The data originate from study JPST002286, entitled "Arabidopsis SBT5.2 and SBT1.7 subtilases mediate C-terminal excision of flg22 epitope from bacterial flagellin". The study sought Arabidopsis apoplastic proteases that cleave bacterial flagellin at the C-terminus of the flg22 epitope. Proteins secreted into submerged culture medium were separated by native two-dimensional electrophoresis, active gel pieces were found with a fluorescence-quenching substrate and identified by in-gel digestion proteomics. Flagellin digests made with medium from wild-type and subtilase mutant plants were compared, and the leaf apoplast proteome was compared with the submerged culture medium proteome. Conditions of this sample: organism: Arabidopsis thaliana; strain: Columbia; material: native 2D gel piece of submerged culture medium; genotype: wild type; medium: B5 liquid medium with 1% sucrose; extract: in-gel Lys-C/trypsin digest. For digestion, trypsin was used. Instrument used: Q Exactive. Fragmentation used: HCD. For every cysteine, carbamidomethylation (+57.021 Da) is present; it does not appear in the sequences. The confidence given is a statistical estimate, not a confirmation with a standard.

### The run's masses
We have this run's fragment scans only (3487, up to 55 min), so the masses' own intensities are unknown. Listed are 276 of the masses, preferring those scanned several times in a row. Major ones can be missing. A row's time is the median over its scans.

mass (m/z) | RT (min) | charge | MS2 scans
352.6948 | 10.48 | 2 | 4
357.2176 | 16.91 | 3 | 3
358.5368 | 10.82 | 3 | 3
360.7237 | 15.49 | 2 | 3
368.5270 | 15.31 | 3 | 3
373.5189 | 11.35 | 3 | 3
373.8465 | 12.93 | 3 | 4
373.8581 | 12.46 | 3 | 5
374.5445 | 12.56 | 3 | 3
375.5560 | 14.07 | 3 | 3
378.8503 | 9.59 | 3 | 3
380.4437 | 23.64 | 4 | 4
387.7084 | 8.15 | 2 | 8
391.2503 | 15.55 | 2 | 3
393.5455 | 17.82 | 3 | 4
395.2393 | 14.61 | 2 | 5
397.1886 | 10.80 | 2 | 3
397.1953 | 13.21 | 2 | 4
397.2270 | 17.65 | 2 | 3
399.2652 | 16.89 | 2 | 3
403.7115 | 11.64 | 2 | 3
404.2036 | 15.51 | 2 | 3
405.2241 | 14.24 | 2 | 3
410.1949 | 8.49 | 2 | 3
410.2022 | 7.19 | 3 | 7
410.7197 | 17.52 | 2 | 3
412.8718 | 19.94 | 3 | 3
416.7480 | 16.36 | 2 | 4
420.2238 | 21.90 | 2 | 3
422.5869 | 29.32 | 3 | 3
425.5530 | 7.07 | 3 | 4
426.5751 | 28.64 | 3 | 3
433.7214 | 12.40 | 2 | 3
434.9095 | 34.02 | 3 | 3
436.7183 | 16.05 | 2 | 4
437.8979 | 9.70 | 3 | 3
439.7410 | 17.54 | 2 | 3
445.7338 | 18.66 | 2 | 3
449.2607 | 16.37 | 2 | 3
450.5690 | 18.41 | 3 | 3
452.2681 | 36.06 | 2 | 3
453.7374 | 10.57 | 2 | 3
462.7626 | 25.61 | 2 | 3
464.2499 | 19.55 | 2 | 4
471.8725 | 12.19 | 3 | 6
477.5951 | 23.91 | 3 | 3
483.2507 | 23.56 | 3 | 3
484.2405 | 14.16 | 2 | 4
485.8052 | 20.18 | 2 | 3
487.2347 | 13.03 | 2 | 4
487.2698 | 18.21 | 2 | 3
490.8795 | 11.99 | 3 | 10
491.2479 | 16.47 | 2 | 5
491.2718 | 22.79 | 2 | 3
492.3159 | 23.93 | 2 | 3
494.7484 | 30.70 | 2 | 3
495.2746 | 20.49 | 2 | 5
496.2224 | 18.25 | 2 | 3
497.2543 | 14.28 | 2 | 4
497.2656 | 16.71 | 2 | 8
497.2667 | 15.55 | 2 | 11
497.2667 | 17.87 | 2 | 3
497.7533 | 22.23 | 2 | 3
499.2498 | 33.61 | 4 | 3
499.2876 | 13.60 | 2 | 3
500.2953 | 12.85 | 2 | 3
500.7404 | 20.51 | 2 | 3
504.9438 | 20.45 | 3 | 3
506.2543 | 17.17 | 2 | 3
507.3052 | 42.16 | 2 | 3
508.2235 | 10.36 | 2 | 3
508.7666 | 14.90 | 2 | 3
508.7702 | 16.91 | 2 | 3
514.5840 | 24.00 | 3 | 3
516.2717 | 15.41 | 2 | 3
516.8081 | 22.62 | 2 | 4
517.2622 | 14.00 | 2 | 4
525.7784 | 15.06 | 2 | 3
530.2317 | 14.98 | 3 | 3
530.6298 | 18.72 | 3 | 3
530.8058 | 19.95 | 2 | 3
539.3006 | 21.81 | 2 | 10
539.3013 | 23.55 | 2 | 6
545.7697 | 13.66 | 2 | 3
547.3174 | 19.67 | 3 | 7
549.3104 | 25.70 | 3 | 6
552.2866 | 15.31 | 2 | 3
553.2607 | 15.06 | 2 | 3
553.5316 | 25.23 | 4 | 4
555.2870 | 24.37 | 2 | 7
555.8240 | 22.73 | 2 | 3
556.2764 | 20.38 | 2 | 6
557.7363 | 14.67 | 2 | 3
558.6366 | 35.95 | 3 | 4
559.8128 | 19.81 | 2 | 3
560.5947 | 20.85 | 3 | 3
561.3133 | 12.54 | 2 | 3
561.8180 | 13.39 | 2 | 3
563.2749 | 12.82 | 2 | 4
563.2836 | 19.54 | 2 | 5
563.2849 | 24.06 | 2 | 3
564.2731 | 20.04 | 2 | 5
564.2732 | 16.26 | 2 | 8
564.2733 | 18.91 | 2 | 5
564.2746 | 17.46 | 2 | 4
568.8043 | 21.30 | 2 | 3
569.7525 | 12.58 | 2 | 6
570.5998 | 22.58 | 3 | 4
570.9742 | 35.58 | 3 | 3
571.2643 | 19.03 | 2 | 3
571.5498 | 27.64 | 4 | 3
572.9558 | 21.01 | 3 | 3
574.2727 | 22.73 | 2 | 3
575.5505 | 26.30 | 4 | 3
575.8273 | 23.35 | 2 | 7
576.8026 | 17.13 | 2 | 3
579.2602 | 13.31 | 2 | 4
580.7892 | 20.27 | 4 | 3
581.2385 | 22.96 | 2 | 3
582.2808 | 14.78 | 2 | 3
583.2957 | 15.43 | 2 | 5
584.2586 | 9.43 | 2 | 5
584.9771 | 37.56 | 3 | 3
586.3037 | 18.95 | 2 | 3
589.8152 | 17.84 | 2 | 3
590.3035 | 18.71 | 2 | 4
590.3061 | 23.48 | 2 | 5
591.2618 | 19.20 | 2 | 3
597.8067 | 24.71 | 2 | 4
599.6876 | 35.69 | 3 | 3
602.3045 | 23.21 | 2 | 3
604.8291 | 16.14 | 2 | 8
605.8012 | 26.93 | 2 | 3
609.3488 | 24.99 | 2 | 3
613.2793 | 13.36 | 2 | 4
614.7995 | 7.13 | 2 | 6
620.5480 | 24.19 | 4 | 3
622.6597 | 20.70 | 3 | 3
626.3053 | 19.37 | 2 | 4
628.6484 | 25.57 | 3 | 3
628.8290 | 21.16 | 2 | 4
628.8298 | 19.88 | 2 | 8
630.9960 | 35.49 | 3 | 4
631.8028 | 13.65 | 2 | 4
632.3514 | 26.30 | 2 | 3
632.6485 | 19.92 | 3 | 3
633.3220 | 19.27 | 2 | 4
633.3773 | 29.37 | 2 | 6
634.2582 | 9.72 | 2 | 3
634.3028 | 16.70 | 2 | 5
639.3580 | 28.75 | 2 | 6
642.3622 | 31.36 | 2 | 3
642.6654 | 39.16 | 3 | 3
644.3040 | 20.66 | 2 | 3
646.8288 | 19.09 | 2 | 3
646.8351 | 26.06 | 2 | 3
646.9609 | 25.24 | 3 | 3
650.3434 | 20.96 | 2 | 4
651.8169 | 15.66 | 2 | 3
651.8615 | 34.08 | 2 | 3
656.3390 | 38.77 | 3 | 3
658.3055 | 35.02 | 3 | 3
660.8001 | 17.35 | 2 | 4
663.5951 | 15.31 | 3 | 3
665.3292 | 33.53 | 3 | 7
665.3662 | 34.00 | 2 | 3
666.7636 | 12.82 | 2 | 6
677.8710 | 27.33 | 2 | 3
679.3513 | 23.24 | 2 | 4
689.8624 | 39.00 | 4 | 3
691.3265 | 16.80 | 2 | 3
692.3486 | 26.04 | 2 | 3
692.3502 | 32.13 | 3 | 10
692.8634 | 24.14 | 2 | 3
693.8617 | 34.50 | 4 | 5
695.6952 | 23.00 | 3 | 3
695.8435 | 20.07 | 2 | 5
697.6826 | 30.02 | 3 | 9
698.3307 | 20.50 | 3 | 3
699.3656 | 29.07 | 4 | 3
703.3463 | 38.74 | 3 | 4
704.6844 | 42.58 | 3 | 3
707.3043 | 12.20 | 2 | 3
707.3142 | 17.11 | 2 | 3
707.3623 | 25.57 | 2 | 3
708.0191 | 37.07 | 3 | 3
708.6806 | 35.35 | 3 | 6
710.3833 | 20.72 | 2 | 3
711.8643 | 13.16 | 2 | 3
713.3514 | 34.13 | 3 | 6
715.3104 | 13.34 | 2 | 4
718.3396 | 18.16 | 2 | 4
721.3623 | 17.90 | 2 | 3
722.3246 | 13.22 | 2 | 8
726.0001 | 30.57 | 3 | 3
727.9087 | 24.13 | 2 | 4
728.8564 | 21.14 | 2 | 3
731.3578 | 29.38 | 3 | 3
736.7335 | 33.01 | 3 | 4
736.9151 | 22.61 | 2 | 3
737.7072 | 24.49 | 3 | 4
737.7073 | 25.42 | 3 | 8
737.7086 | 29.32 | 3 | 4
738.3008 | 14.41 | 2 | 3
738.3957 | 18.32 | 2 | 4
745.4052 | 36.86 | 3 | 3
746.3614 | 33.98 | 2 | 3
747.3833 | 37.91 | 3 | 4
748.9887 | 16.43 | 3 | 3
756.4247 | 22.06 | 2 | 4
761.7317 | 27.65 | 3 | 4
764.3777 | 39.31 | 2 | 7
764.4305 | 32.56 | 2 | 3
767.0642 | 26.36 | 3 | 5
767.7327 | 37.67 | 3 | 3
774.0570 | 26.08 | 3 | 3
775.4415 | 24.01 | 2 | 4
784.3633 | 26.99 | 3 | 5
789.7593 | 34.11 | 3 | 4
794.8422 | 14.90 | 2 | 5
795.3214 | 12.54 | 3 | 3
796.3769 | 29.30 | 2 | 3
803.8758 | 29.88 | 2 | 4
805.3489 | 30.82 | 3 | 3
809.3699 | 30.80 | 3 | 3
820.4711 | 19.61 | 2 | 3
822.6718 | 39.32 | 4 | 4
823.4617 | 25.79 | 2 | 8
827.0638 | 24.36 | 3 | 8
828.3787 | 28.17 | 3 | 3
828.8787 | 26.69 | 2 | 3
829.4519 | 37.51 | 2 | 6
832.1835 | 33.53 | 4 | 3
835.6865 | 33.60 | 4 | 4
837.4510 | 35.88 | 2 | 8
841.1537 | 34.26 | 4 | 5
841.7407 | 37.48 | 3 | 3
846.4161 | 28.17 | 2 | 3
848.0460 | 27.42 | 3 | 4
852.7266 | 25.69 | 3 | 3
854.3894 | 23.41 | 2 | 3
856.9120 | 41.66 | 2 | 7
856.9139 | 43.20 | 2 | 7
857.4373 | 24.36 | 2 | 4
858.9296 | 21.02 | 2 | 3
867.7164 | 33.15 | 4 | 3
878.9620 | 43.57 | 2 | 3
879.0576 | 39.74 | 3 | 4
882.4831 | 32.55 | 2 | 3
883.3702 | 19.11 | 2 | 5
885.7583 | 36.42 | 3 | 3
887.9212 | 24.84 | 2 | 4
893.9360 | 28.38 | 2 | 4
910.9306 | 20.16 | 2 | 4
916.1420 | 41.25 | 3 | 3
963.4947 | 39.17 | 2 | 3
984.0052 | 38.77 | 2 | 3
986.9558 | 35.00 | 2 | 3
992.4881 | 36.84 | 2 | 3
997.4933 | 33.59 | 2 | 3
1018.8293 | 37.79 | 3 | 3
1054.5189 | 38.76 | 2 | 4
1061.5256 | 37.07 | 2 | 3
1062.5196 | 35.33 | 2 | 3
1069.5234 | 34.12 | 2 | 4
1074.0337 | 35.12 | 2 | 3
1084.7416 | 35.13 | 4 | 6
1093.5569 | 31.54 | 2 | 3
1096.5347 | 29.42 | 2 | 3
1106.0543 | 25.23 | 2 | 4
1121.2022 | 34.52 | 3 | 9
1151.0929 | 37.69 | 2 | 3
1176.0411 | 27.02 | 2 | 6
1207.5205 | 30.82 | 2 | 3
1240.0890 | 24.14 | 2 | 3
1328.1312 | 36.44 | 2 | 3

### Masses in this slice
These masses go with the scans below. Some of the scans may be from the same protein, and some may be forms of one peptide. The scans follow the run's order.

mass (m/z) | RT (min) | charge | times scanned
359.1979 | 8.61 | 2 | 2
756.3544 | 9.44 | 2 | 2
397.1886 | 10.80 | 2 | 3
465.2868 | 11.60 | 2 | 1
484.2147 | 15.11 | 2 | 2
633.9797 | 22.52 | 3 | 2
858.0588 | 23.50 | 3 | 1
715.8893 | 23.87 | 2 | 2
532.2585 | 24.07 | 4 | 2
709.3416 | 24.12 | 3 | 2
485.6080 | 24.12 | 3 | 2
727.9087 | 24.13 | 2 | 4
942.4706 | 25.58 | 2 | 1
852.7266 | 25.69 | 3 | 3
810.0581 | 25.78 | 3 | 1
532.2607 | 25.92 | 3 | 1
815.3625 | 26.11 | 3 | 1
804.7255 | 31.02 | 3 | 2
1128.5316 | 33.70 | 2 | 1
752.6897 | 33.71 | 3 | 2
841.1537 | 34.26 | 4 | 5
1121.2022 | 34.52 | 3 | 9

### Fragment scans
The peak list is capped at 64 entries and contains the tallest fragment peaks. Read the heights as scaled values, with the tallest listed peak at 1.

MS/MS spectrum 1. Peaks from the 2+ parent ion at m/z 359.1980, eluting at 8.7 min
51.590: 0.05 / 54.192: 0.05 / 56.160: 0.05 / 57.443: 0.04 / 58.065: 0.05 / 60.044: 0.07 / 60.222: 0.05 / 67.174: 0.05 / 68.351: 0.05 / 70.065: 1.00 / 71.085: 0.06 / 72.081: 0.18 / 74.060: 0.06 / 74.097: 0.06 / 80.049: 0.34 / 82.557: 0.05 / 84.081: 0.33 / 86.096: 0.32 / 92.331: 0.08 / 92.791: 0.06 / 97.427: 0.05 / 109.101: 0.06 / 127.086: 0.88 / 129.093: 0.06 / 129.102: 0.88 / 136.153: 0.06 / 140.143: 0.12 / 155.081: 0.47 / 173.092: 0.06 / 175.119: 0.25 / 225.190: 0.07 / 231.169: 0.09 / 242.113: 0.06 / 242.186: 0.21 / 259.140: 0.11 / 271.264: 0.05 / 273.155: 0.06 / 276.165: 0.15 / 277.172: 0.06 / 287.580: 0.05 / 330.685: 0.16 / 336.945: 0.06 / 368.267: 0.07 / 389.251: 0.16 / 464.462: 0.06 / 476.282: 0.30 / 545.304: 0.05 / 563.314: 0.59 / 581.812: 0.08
Proposed peptide: GPSSLTR
Probability correct: 99%
From: CO(2)-response secreted protease (CRSP, Q9LNU1, Arabidopsis thaliana)
Peak identities:
70.065: imm. P
127.086: a2
563.314: y5
155.081: b2
86.096: imm. L/I
476.282: y4
175.119: y1
389.251: y3
330.685: y6^2
276.165: y2
259.140: y2-17
60.044: imm. S
74.060: imm. T
242.113: b3
273.155: y5-18^2
545.304: y5-18

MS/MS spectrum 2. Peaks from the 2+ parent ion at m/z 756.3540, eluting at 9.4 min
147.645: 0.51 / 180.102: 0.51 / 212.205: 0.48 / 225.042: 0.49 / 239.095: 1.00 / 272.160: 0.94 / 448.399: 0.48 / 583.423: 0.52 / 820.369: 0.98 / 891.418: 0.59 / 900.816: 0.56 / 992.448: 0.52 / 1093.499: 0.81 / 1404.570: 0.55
Proposed peptide: SAIM[+15.9949]TTATQTNNDK
Probability correct: 90%
From: CO(2)-response secreted protease (CRSP, Q9LNU1, Arabidopsis thaliana)
Peak identities:
820.369: y7
272.160: b3
1093.499: y10
891.418: y8
992.448: y9

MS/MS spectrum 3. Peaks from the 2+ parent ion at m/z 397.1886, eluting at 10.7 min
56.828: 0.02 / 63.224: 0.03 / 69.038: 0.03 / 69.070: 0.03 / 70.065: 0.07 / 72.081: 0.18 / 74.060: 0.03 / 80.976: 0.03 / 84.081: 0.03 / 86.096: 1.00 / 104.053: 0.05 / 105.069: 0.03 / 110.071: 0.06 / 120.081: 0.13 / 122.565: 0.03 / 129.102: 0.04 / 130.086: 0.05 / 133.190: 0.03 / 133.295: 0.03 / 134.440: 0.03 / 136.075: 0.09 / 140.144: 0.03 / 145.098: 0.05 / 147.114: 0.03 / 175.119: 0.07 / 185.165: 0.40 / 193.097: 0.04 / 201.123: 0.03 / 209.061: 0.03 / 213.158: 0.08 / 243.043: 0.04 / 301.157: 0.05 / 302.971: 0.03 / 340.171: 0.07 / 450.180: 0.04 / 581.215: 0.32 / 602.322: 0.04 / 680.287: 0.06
Proposed peptide: unassigned

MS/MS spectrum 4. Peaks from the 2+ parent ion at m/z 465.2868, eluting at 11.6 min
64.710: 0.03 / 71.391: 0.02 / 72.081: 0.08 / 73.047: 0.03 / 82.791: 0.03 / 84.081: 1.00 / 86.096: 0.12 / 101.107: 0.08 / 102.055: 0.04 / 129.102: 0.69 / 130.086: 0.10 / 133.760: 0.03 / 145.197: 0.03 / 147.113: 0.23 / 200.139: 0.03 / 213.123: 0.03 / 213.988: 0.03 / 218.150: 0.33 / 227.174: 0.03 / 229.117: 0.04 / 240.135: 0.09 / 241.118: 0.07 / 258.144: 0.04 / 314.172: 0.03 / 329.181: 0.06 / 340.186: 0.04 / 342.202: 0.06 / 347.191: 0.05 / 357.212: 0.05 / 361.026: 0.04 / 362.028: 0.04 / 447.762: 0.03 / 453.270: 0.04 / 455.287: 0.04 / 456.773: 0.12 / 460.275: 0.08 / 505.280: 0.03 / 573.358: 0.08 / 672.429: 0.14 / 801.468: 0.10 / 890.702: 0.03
Proposed peptide: KEVLLEAK
Probability correct: 99%
From: Alpha-L-arabinofuranosidase 1 (ASD1, Q9SG80, Arabidopsis thaliana)
Peak identities:
84.081: imm. K-17
129.102: y1-18
218.150: y2
147.113: y1
672.429: y6
86.096: imm. L/I
456.773: parent-17^2
801.468: y7
130.086: y1-17
240.135: b2-18
72.081: imm. V
460.275: y4
573.358: y5
101.107: a1
241.118: b2-17
342.202: int(EVL)
329.181: y3-18
347.191: y3
357.212: b3
229.117: int(EV)
455.287: int(EVLL)
453.270: b4-17
258.144: b2
102.055: imm. E
340.186: b3-17
227.174: int(LL)
200.139: y2-18
314.172: int(LEA)

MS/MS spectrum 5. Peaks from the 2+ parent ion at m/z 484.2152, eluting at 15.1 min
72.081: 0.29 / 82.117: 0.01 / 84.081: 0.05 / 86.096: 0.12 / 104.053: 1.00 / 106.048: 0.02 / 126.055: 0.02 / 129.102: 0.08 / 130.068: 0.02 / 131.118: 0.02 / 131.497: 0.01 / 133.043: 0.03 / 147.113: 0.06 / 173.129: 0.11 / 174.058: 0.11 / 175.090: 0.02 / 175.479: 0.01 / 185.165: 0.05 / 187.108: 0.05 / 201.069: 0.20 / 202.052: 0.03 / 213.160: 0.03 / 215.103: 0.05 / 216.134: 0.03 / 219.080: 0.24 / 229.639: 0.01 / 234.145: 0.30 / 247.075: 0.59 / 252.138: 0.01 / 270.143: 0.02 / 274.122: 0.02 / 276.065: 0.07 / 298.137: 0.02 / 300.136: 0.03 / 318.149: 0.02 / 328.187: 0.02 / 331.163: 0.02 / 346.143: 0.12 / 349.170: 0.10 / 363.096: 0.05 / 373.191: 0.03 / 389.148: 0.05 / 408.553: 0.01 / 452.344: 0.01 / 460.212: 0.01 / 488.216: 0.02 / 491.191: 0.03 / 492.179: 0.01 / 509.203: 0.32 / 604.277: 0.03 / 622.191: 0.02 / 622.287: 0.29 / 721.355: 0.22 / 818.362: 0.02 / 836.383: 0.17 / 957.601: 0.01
Proposed peptide: MDVLCDSK
Probability correct: 99%
From: Alpha-L-arabinofuranosidase 1 (ASD1, Q9SG80, Arabidopsis thaliana)
Peak identities:
104.053: imm. M
247.075: b2
509.203: y4
234.145: y2
72.081: imm. V
622.287: y5
219.080: a2
721.355: y6
836.383: y7
346.143: b3
86.096: imm. L/I
349.170: y3
129.102: y1-18
276.065: int(CD)
147.113: y1
215.103: int(DV)
363.096: int(CDS)
389.148: int(LCD)
187.108: int(DV-28)
84.081: imm. K-17
185.165: int(VL-28)
216.134: y2-18
213.160: int(VL)
133.043: imm. C(cam)
491.191: y4-18
604.277: y5-18
373.191: int(VLC)
274.122: int(LC)
328.187: int(DVL)
318.149: a3
488.216: int(DVLC)
331.163: y3-18
492.179: y4-17

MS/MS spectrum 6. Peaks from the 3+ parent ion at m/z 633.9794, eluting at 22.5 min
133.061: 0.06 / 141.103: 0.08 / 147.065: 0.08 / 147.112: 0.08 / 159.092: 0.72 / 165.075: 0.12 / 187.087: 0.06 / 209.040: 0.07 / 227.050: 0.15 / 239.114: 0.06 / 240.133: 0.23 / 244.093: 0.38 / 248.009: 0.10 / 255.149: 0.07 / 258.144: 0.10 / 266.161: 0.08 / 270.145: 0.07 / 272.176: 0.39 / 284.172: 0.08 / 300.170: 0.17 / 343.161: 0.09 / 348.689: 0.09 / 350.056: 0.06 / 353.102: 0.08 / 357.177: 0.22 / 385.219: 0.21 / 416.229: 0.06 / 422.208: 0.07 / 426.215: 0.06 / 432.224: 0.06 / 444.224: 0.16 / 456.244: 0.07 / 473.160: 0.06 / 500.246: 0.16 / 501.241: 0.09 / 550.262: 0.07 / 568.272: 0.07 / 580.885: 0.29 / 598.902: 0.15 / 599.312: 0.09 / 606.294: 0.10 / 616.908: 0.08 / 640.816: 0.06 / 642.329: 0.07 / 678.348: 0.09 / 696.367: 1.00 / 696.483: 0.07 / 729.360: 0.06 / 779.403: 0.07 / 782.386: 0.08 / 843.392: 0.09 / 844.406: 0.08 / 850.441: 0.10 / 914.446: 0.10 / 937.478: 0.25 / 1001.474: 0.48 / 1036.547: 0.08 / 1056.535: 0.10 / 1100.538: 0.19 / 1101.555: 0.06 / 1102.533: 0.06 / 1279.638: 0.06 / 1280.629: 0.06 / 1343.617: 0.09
Proposed peptide: GSIWIDQVSAM[+15.9949]PVDTHK
Probability correct: 99%
From: Alpha-L-arabinofuranosidase 1 (ASD1, Q9SG80, Arabidopsis thaliana)
Peak identities:
696.367: y6
159.092: imm. W
1001.474: y9
272.176: int(IW-28)
244.093: int(DQ)
937.478: y9-64
240.133: b3-18
357.177: int(IDQ)
385.219: y3
1100.538: y10
300.170: int(IW)
500.246: y4
444.224: b4
850.441: y8-64
258.144: b3
606.294: y11-17^2
914.446: y8
599.312: y5
343.161: int(DQV)
678.348: y6-18
501.241: y9^2
1343.617: y12
843.392: y7
348.689: y6^2
782.386: b7-18
284.172: y2
147.112: y1
1036.547: y10-64
266.161: y2-18
779.403: y7-64
456.244: int(IDQV)
422.208: y7^2
550.262: int(PVDTH)
426.215: b4-18
416.229: a4
239.114: int(TH)

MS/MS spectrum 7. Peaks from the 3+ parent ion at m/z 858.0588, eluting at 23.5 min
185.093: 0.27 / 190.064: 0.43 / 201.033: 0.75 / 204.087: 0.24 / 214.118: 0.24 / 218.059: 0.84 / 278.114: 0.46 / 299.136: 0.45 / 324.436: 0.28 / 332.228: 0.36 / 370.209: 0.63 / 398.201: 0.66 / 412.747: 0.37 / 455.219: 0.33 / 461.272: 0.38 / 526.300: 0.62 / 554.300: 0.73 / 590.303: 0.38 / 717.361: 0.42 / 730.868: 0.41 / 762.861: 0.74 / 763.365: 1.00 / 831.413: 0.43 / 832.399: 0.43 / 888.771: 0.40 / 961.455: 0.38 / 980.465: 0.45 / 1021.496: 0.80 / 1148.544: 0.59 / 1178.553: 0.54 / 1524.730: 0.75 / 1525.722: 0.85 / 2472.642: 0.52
Proposed peptide: GCPSGGVGVYNPGYWGM[+15.9949]NIEEGKK
Probability correct: 90%
From: Alpha-L-arabinofuranosidase 1 (ASD1, Q9SG80, Arabidopsis thaliana)
Peak identities:
763.365: y13^2 M+1
1525.722: y13 M+1
218.059: b2
1021.496: y9
1524.730: y13
762.861: y13^2
398.201: int(PSGGV)
299.136: int(PSGG)
190.064: a2
461.272: y4
332.228: y3
214.118: int(GGV)

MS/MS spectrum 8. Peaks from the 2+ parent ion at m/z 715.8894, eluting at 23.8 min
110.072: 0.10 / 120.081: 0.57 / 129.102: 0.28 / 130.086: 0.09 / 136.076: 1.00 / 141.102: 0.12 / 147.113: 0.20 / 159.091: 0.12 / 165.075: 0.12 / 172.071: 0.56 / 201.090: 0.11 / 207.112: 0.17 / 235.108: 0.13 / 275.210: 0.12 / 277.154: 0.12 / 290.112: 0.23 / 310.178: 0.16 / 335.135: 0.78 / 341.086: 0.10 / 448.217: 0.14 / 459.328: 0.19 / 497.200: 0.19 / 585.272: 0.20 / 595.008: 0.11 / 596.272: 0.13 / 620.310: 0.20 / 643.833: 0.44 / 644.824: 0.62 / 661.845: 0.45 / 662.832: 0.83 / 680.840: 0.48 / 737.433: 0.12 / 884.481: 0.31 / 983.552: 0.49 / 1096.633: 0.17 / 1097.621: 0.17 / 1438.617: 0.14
Proposed peptide: GNYIVFYDAIKK
Probability correct: 99%
From: Alpha-L-arabinofuranosidase 1 (ASD1, Q9SG80, Arabidopsis thaliana)
Peak identities:
136.076: imm. Y
335.135: b3
120.081: imm. F
172.071: b2
983.552: y8
884.481: y7
129.102: y1-18
147.113: y1
497.200: int(FYDA)
459.328: y4
1096.633: y9
448.217: b4
277.154: int(YI)
275.210: y2
130.086: y1-17

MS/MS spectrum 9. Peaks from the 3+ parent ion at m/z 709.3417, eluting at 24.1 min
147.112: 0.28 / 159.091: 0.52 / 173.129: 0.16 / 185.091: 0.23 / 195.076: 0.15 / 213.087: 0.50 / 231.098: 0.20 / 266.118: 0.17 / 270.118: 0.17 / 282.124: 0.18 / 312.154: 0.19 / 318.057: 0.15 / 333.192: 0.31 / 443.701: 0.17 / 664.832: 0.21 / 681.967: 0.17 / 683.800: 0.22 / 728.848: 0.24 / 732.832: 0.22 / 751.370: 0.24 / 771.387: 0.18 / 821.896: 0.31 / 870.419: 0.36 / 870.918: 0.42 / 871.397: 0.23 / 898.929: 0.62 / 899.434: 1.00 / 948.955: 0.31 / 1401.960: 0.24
Proposed peptide: ETVGPWEERPGHFGDVWK
Probability correct: 90%
From: Alpha-L-arabinofuranosidase 1 (ASD1, Q9SG80, Arabidopsis thaliana)
Peak identities:
899.434: y15^2 M+1
898.929: y15^2
159.091: imm. W
213.087: b2-18
870.918: y14^2 M+1
870.419: y14^2
821.896: y13^2
333.192: y2
147.112: y1
751.370: y6
728.848: y12^2
871.397: y7-17
231.098: b2
312.154: b3-18

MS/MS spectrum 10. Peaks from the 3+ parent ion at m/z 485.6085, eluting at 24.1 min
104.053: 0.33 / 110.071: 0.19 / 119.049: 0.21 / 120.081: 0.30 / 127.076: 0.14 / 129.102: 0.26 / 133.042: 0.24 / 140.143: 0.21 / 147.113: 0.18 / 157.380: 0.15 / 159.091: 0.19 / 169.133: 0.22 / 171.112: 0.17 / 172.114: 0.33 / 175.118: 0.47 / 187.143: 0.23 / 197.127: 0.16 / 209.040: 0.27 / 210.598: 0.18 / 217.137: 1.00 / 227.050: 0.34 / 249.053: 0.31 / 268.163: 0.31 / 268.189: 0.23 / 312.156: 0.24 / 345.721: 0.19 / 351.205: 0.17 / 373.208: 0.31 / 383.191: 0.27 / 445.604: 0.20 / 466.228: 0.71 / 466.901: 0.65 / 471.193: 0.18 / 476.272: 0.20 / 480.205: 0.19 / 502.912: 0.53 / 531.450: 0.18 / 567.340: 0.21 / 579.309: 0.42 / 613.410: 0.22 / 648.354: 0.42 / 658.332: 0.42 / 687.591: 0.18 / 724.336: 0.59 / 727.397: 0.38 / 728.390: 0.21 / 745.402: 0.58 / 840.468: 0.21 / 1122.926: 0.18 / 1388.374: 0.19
Proposed peptide: DPVATILPTATVEK
Probability correct: 90%
From: CO(2)-response secreted protease (CRSP, Q9LNU1, Arabidopsis thaliana)
Peak identities:
466.228: b5-18
745.402: y7
648.354: y6
579.309: b6-18
727.397: y7-18
373.208: y7^2
268.163: int(PVA)
383.191: b4
129.102: y1-18
312.156: b3
728.390: y7-17
476.272: y4
147.113: y1

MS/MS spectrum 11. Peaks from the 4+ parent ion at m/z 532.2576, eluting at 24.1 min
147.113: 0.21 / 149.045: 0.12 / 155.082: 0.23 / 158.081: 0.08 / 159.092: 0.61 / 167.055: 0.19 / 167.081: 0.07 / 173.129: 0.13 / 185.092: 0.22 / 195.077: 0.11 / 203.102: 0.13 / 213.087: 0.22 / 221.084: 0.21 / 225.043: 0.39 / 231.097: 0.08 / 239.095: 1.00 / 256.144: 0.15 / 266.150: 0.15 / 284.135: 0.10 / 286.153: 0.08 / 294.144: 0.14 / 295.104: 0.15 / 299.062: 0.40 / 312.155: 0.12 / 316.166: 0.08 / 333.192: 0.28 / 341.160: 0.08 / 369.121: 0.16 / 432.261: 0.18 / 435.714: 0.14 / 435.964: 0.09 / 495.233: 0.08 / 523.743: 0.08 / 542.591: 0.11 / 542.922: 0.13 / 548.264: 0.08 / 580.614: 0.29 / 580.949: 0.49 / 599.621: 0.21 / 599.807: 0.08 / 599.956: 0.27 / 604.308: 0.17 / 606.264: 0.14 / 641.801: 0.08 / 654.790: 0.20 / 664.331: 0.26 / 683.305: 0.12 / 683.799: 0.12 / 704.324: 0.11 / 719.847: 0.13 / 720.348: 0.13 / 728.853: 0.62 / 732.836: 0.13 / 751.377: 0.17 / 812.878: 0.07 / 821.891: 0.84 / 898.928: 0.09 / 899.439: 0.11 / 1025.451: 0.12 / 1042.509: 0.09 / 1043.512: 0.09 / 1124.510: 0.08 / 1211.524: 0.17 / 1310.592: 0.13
Same neutral mass as scan 9, at another charge and at about the same time. The peaks in common include that scan's b2, y1, y2, y6, y12^2, y13^2 and y15^2.
Proposed peptide: ETVGPWEERPGHFGDVWK
Probability correct: 99%
From: Alpha-L-arabinofuranosidase 1 (ASD1, Q9SG80, Arabidopsis thaliana)
Peak identities:
821.891: y13^2
728.853: y12^2
159.092: imm. W
580.949: y14^3 M+1
580.614: y14^3
333.192: y2
599.956: y15^3 M+1
664.331: y11^2
155.082: int(GP)
213.087: b2-18
599.621: y15^3
147.113: y1
432.261: y3
751.377: y6
604.308: y5
294.144: y5-17^2
435.714: y7-18^2
720.348: y12-18^2 M+1
203.102: a2
719.847: y12-18^2
312.155: b3-18
1043.512: y9 M+1
1042.509: y9
898.928: y15^2
341.160: int(GPW)
599.807: y10^2
286.153: int(ER)
548.264: y13^3
316.166: y2-17
231.097: b2

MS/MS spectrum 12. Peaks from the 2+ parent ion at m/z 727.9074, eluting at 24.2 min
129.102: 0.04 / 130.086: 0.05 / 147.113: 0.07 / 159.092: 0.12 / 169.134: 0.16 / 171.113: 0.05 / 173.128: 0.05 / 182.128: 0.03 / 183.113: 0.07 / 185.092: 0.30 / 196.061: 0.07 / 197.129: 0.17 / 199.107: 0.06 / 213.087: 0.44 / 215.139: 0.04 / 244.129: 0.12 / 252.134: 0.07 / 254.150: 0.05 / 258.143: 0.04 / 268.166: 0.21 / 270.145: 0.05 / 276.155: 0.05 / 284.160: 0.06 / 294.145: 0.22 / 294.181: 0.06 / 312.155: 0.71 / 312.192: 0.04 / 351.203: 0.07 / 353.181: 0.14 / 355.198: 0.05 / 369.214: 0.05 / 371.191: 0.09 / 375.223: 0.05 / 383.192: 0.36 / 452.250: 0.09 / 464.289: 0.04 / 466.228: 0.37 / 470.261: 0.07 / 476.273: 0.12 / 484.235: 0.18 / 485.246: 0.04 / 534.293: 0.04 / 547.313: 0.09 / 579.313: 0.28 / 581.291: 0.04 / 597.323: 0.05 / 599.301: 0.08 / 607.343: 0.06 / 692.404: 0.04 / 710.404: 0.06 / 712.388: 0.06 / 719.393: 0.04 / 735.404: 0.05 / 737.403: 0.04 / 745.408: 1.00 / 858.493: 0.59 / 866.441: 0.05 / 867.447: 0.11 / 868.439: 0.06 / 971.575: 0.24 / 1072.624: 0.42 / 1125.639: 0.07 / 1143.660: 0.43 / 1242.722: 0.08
Same neutral mass as scan 10, at another charge and at about the same time. Recurring here: scan 10's b3, b4, y1, y4 and y7.
Proposed peptide: DPVATILPTATVEK
Probability correct: 99%
From: CO(2)-response secreted protease (CRSP, Q9LNU1, Arabidopsis thaliana)
Peak identities:
745.408: y7
312.155: b3
858.493: y8
213.087: b2
1143.660: y11
1072.624: y10
466.228: b5-18
383.192: b4
185.092: a2
579.313: b6-18
971.575: y9
294.145: b3-18
268.166: int(PVA)
484.235: b5
197.129: int(PV)
169.134: int(PV-28)
476.273: y4
547.313: y5
371.191: int(PTAT)
599.301: int(PTATVE)
1242.722: y12
147.113: y1
470.261: int(PTATV)
252.134: int(PTA-18)
284.160: a3
199.107: int(PT)
294.181: int(LPT-18)
710.404: b7
375.223: y3
597.323: b6
270.145: int(PTA)
276.155: y2
171.113: int(VA)
355.198: a4
369.214: int(PVAT)
130.086: y1-17
129.102: y1-18
312.192: int(LPT)
215.139: int(TI)
258.143: y2-18
719.393: parent-17^2

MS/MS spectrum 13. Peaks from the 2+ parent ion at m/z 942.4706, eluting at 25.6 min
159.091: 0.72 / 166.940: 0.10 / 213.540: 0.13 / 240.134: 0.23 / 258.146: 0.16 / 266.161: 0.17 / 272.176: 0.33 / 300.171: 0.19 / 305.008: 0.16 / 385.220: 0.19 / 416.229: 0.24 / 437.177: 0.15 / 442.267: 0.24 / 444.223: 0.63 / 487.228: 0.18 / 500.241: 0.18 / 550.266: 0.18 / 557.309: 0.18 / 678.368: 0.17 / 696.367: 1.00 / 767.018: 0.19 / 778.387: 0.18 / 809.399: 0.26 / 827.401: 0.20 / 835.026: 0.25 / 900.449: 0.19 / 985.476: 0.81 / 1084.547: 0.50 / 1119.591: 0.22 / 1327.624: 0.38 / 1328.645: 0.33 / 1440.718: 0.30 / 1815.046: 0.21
Against scan 6, the neutral mass is about 15.99 Da lighter. Shared peaks include that scan's b3, b4, y3, y4 and y6. Moved by the same mass: that scan's y7 to 827.401, y9 to 985.476, y10 to 1084.547, y12 to 1327.624.
Proposed peptide: GSIWIDQVSAMPVDTHK
Probability correct: 99%
From: Alpha-L-arabinofuranosidase 1 (ASD1, Q9SG80, Arabidopsis thaliana)
Peak identities:
696.367: y6
985.476: y9
159.091: imm. W
444.223: b4
1084.547: y10
1327.624: y12
272.176: int(IW-28)
1440.718: y13
809.399: y7-18
416.229: a4
240.134: b3-18
827.401: y7
300.171: int(IW)
385.220: y3
557.309: b5
500.241: y4
266.161: y2-18
678.368: y6-18
258.146: b3

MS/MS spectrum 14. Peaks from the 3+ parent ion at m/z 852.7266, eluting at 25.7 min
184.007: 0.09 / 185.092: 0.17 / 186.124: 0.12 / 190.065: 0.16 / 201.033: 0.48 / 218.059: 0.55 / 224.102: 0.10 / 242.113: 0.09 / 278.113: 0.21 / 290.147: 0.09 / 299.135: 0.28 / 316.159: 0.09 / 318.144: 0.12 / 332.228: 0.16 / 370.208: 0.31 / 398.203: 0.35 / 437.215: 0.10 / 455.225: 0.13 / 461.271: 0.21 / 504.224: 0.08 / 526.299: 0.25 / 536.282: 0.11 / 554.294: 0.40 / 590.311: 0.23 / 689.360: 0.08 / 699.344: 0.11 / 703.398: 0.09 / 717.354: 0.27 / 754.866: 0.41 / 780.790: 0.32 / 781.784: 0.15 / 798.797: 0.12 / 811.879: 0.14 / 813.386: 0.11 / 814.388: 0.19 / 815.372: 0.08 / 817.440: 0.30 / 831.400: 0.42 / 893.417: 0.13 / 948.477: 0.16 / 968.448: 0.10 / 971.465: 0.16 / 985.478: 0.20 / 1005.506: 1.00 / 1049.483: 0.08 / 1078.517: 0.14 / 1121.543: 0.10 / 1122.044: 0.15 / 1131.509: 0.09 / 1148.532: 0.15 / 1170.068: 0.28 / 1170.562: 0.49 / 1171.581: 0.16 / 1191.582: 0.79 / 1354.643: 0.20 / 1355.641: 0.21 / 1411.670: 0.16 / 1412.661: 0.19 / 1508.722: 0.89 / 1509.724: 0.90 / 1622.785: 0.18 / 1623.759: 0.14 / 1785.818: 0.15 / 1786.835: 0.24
Against scan 7, the neutral mass is about 16.00 Da lighter. Recurring here: scan 7's b2, y3 and y4. Moved by the same mass, divided by the ion's charge: that scan's y9 to 1005.506, y13 to 1508.722, y13^2 to 754.866.
Proposed peptide: GCPSGGVGVYNPGYWGMNIEEGKK
Probability correct: 99%
From: Alpha-L-arabinofuranosidase 1 (ASD1, Q9SG80, Arabidopsis thaliana)
Peak identities:
1005.506: y9
1509.724: y13 M+1
1508.722: y13
1191.582: y10
218.059: b2
1170.562: y22^2 M+1
754.866: y13^2
398.203: int(PSGGV)
817.440: y7
299.135: int(PSGG)
1170.068: y22^2
1786.835: y15 M+1
590.311: y5
461.271: y4
1355.641: y11 M+1
278.113: int(YN)
1354.643: y11
1622.785: y14
185.092: int(PS)
948.477: y8
1411.670: y12
971.465: y17^2
332.228: y3
190.065: a2
1785.818: y15
1122.044: y21^2 M+1
811.879: y14^2
455.225: int(PSGGVG)
893.417: y15^2
318.144: int(PGY)
186.124: int(GK)
1121.543: y21^2
224.102: int(PSG-18)
242.113: int(PSG)
703.398: y6
504.224: int(PGYW)

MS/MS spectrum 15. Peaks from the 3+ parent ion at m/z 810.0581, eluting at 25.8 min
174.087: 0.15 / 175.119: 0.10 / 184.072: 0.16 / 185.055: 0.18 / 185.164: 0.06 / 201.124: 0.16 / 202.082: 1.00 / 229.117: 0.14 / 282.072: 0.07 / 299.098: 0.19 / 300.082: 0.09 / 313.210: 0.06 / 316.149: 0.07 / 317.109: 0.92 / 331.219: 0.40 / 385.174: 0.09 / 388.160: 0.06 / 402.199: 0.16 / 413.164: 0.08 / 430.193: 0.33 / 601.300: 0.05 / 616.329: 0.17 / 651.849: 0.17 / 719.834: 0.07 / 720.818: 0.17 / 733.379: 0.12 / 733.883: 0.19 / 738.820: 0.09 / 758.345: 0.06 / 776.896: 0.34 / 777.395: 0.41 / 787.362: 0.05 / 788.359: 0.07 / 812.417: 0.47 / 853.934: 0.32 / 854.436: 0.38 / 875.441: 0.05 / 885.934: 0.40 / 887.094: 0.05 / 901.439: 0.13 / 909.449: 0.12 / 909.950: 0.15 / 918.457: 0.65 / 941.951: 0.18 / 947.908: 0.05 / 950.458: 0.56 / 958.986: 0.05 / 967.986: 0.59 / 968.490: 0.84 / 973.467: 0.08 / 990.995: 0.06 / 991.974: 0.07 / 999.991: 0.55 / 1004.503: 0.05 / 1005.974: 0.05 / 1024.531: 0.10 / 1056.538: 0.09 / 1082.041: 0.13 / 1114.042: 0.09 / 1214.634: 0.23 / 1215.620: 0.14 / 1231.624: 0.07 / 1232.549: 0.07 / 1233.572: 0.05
Proposed peptide: NSDIVEM[+15.9949]ASYAPLFVNTNDRR
Probability correct: 99%
From: Alpha-L-arabinofuranosidase 1 (ASD1, Q9SG80, Arabidopsis thaliana)
Peak identities:
202.082: b2
317.109: b3
968.490: y17-64^2 M+1
918.457: y16-64^2
967.986: y17-64^2
950.458: y16^2
999.991: y17^2
812.417: y14^2
777.395: y13^2 M+1
331.219: y2
885.934: y15^2
854.436: y15-64^2 M+1
776.896: y13^2
430.193: b4
853.934: y15-64^2
1214.634: y10-17
733.883: y12^2 M+1
299.098: b3-18
185.055: b2-17
651.849: y11^2
616.329: y10^2
402.199: a4
201.124: int(DI-28)
184.072: b2-18
174.087: a2
229.117: int(DI)
1082.041: y19-64^2
733.379: y12^2
1024.531: y18-64^2
175.119: y1
1114.042: y19^2
300.082: b3-17
1056.538: y18^2
413.164: b4-17
316.149: int(SDI)
313.210: y2-18

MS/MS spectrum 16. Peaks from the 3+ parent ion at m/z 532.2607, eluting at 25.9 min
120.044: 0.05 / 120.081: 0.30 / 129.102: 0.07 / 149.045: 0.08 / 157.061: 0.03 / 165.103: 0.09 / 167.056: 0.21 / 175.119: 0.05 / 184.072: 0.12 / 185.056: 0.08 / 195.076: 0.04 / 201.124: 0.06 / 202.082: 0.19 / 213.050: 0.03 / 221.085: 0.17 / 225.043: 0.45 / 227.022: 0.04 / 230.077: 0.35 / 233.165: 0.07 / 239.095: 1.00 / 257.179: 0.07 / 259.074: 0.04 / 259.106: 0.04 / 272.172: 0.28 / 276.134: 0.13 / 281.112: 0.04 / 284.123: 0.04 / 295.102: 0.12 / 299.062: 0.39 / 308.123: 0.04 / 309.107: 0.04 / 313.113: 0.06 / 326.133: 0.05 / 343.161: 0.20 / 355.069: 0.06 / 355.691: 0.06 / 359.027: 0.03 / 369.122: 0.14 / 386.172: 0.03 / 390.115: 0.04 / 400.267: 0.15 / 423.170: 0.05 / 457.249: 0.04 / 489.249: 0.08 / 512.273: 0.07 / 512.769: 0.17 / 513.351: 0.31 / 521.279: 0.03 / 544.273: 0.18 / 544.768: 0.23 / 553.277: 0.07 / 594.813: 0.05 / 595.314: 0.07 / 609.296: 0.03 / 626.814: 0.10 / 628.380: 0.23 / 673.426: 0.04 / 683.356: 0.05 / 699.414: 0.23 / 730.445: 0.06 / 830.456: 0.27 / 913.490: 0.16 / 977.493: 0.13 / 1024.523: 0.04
Proposed peptide: NDLFQM[+15.9949]MADIKPR
Probability correct: 98%
From: Alpha-L-arabinofuranosidase 1 (ASD1, Q9SG80, Arabidopsis thaliana)
Peak identities:
230.077: b2
513.351: y4
120.081: imm. F
272.172: y2
830.456: y7
544.768: y9-17^2
699.414: y6
628.380: y5
343.161: b3
202.082: a2
544.273: y9-18^2
913.490: y8-64
400.267: y3
276.134: int(FQ)
977.493: y8
626.814: y10^2
489.249: y8^2
257.179: y4^2
553.277: y9^2
595.314: y10-64^2 M+1
175.119: y1
326.133: b3-17
594.813: y10-64^2
423.170: int(FQM[+15.9949])
683.356: y11^2
457.249: y8-64^2
521.279: y9-64^2
213.050: b2-17

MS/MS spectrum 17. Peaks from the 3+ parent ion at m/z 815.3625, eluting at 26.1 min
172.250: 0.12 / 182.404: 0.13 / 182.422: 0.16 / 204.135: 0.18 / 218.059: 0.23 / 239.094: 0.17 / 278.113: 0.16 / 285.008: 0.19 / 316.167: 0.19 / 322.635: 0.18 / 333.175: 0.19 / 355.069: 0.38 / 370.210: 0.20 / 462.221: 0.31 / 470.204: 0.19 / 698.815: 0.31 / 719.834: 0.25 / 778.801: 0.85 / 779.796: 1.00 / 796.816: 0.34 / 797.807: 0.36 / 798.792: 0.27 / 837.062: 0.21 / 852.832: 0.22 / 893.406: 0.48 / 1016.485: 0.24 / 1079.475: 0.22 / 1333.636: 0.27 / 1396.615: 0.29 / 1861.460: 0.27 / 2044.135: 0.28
Against scan 7, the neutral mass is about 128.09 Da lighter. Shared peaks include that scan's b2. Moved by the same mass, divided by the ion's charge: scan 7's y3 to 204.135 (y2 here), y4 to 333.175 (y3 here), y9 to 893.406 (y8 here), y13 to 1396.615 (y12 here), y13^2 to 698.815 (y12^2 here).
Proposed peptide: GCPSGGVGVYNPGYWGM[+15.9949]NIEEGK
Probability correct: 90%
From: Alpha-L-arabinofuranosidase 1 (ASD1, Q9SG80, Arabidopsis thaliana)
Peak identities:
893.406: y8
462.221: y4
698.815: y12^2
1396.615: y12
218.059: b2
1079.475: y9
333.175: y3
204.135: y2

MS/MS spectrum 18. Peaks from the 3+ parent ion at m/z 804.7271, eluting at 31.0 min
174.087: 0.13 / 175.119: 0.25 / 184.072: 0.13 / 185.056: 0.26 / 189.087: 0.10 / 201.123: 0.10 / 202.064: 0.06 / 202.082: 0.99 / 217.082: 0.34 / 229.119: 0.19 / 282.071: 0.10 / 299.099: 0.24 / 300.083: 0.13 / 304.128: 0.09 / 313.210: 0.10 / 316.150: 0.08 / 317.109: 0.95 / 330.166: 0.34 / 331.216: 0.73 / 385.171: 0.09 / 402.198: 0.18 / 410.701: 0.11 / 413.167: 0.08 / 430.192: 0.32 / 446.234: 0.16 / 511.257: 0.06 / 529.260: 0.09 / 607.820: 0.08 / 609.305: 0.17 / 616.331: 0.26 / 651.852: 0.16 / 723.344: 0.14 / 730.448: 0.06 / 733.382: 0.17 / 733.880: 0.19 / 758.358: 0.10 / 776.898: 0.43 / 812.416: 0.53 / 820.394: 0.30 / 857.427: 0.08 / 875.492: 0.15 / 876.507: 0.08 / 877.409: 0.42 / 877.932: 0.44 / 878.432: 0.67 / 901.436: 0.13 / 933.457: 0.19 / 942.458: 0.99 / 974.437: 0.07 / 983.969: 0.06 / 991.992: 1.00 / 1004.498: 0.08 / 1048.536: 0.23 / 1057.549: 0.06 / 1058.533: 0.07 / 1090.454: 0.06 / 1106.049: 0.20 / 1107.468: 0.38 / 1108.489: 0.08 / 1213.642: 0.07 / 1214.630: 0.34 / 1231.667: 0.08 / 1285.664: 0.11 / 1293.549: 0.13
Against scan 15, this peptide measures about 15.99 Da lighter. The peaks in common include scan 15's b4, y1, y2, y10^2, y11^2, y12^2, y13^2 and y14^2. Moved by the same mass, divided by the ion's charge: that scan's y15^2 to 877.932, y16^2 to 942.458, y17^2 to 991.992, y18^2 to 1048.536, y19^2 to 1106.049.
Proposed peptide: NSDIVEMASYAPLFVNTNDRR
Probability correct: 99%
From: Alpha-L-arabinofuranosidase 1 (ASD1, Q9SG80, Arabidopsis thaliana)
Peak identities:
991.992: y17^2
202.082: b2
942.458: y16^2
317.109: b3
331.216: y2
878.432: y15^2 M+1
812.416: y14^2
877.932: y15^2
776.898: y13^2
1214.630: y10-17
430.192: b4
616.331: y10^2
185.056: b2-17
175.119: y1
299.099: b3-18
1048.536: y18^2
1106.049: y19^2
229.119: int(DI)
733.880: y12^2 M+1
933.457: y16-18^2
402.198: a4
733.382: y12^2
651.852: y11^2
184.072: b2-18
300.083: b3-17
174.087: a2
1285.664: y11-17
313.210: y2-18
201.123: int(DI-28)
758.358: y6-17
529.260: b5
316.150: int(SDI)
857.427: y7-17
1004.498: y8-17
607.820: y10-17^2
1231.667: y10
413.167: b4-17
1213.642: y10-18
511.257: y8^2
Looks chimeric with: SELVGGWGGDYWDDGPNYDGVR, 3+, precursor 805.35. Ions: b2 217.082, b3 330.166, y4 446.234, y6 723.344, y7 820.394, y10 1107.468, y11 1293.549

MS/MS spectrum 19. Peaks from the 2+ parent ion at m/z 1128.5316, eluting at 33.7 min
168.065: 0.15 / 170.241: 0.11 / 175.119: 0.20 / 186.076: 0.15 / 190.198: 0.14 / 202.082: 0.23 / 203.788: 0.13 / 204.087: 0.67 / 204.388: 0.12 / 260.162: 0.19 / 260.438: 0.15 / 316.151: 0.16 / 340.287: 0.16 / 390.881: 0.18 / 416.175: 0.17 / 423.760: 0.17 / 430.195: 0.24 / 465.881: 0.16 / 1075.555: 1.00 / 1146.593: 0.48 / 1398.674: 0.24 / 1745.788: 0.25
Against scan 18, this peptide measures about 156.11 Da lighter. The peaks in common include that scan's b2, b4 and y1. Moved by the same mass: scan 18's y10 to 1075.555 (y9 here).
Proposed peptide: NSDIVEMASYAPLFVNTNDR
Probability correct: 90%
From: Alpha-L-arabinofuranosidase 1 (ASD1, Q9SG80, Arabidopsis thaliana)
Peak identities:
1075.555: y9
1146.593: y10
430.195: b4
202.082: b2
175.119: y1
316.151: int(SDI)

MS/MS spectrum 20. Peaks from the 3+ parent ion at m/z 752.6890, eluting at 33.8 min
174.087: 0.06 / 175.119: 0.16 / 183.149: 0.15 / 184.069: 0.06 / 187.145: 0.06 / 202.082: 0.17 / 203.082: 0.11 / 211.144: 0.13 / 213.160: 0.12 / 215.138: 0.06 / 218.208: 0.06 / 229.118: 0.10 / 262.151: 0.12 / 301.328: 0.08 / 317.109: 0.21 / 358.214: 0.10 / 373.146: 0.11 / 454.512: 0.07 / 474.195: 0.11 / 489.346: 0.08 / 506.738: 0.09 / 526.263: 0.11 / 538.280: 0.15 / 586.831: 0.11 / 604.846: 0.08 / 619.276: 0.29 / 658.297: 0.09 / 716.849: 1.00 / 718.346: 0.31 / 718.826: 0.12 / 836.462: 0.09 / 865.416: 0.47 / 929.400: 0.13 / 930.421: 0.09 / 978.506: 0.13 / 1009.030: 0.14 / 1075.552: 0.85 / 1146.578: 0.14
The same neutral mass as scan 19, in a different charge state and at about the same time. Shared peaks include scan 19's b2, y1 and y9.
Proposed peptide: NSDIVEMASYAPLFVNTNDR
Probability correct: 99%
From: Alpha-L-arabinofuranosidase 1 (ASD1, Q9SG80, Arabidopsis thaliana)
Peak identities:
1075.552: y9
865.416: y7
718.346: y6
619.276: y5
317.109: b3
202.082: b2
175.119: y1
538.280: y9^2
183.149: int(PL-28)
978.506: y8
211.144: int(PL)
929.400: b9-18
213.160: int(IV)
229.118: int(DI)
358.214: int(PLF)
658.297: b6
174.087: a2
184.069: b2-18

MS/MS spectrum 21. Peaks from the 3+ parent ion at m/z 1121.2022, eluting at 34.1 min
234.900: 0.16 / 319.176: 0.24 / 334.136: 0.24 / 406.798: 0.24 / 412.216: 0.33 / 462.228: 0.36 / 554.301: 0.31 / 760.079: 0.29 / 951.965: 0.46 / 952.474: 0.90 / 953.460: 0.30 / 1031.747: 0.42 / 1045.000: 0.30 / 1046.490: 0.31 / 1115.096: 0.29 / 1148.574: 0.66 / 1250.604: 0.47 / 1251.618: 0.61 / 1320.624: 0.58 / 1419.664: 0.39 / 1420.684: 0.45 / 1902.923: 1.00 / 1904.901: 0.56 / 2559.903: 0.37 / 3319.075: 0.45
Proposed peptide: GFEAGGQNTPSNIWPWSIVGDHSSIYVATDR
Probability correct: 90%
From: Alpha-L-arabinofuranosidase 1 (ASD1, Q9SG80, Arabidopsis thaliana)
Peak identities:
1902.923: y17
952.474: y17^2 M+1
1148.574: y10
1320.624: y12
1250.604: y22^2
951.965: y17^2
1419.664: y13
462.228: y4
412.216: int(PSNI)
1045.000: y18^2
334.136: b3

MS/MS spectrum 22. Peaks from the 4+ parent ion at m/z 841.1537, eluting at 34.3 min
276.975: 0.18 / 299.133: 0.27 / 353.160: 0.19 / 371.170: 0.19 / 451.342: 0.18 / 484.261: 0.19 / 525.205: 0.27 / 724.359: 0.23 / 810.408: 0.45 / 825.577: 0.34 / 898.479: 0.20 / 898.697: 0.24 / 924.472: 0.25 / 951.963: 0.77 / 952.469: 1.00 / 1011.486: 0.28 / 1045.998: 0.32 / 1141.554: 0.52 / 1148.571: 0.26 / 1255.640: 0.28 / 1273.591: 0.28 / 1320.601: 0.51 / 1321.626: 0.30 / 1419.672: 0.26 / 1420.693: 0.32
Same neutral mass as scan 21, at another charge and at about the same time. Shared peaks include scan 21's y10, y12, y13 and y17^2.
Proposed peptide: GFEAGGQNTPSNIWPWSIVGDHSSIYVATDR
Probability correct: 90%
From: Alpha-L-arabinofuranosidase 1 (ASD1, Q9SG80, Arabidopsis thaliana)
Peak identities:
952.469: y17^2 M+1
951.963: y17^2
1320.601: y12
810.408: y15^2
1011.486: y9
1273.591: b13
299.133: int(PSN)
1148.571: y10
1419.672: y13
924.472: y8
724.359: y6
371.170: int(PWS)
353.160: int(PWS-18)

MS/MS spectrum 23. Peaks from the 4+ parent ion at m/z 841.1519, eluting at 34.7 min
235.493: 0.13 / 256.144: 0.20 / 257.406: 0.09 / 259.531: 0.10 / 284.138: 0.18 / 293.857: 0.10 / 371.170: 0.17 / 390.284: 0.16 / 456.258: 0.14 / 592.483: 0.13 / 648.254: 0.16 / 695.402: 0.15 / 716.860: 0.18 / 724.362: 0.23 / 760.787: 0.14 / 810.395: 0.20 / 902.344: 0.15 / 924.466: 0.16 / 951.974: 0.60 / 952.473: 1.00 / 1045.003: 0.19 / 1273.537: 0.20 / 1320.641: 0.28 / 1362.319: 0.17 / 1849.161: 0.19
The same neutral mass as scan 21, in a different charge state. The peaks in common include scan 21's y12, y17^2 and y18^2.
Proposed peptide: GFEAGGQNTPSNIWPWSIVGDHSSIYVATDR
Probability correct: 60%
From: Alpha-L-arabinofuranosidase 1 (ASD1, Q9SG80, Arabidopsis thaliana), if the peptide is right
Peak identities:
952.473: y17^2 M+1
951.974: y17^2
1320.641: y12
724.362: y6
810.395: y15^2
1045.003: y18^2
371.170: int(PWS)
924.466: y8

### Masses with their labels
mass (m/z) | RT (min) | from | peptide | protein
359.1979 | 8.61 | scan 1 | GPSSLTR | CRSP
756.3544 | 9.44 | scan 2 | SAIM[+15.9949]TTATQTNNDK | CRSP
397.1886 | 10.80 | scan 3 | unknown | -
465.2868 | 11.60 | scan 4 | KEVLLEAK | ASD1
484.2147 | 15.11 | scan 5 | MDVLCDSK | ASD1
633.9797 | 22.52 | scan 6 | GSIWIDQVSAM[+15.9949]PVDTHK | ASD1
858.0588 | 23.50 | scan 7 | GCPSGGVGVYNPGYWGM[+15.9949]NIEEGKK | ASD1
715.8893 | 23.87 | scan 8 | GNYIVFYDAIKK | ASD1
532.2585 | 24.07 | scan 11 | ETVGPWEERPGHFGDVWK | ASD1
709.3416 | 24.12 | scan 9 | ETVGPWEERPGHFGDVWK | ASD1
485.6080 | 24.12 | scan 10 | DPVATILPTATVEK | CRSP
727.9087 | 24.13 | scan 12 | DPVATILPTATVEK | CRSP
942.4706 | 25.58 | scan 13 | GSIWIDQVSAMPVDTHK | ASD1
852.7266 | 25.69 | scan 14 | GCPSGGVGVYNPGYWGMNIEEGKK | ASD1
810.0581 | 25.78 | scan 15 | NSDIVEM[+15.9949]ASYAPLFVNTNDRR | ASD1
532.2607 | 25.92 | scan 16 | NDLFQM[+15.9949]MADIKPR | ASD1
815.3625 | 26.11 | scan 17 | GCPSGGVGVYNPGYWGM[+15.9949]NIEEGK | ASD1
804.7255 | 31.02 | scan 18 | NSDIVEMASYAPLFVNTNDRR | ASD1
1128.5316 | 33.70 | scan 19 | NSDIVEMASYAPLFVNTNDR | ASD1
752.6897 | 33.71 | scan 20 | NSDIVEMASYAPLFVNTNDR | ASD1
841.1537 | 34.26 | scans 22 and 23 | GFEAGGQNTPSNIWPWSIVGDHSSIYVATDR | ASD1
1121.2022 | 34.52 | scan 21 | GFEAGGQNTPSNIWPWSIVGDHSSIYVATDR | ASD1

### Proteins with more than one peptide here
- Scans 1, 2, 10 and 12: 3 peptides of CO(2)-response secreted protease (CRSP, Q9LNU1, Arabidopsis thaliana). These scans cover residues 471-484, 498-504 and 573-586 of its 769 residues.
- Scans 4, 5, 6, 7, 8, 9, 11, 13, 14, 15, 16, 17, 18, 19, 20, 21 and 22: 11 peptides of Alpha-L-arabinofuranosidase 1 (ASD1, Q9SG80, Arabidopsis thaliana). These scans cover residues 84-114, 127-158, 204-211, 227-243, 249-261, 284-301, 397-408 and 494-514 of its 678 residues. Scan 23 may belong here too.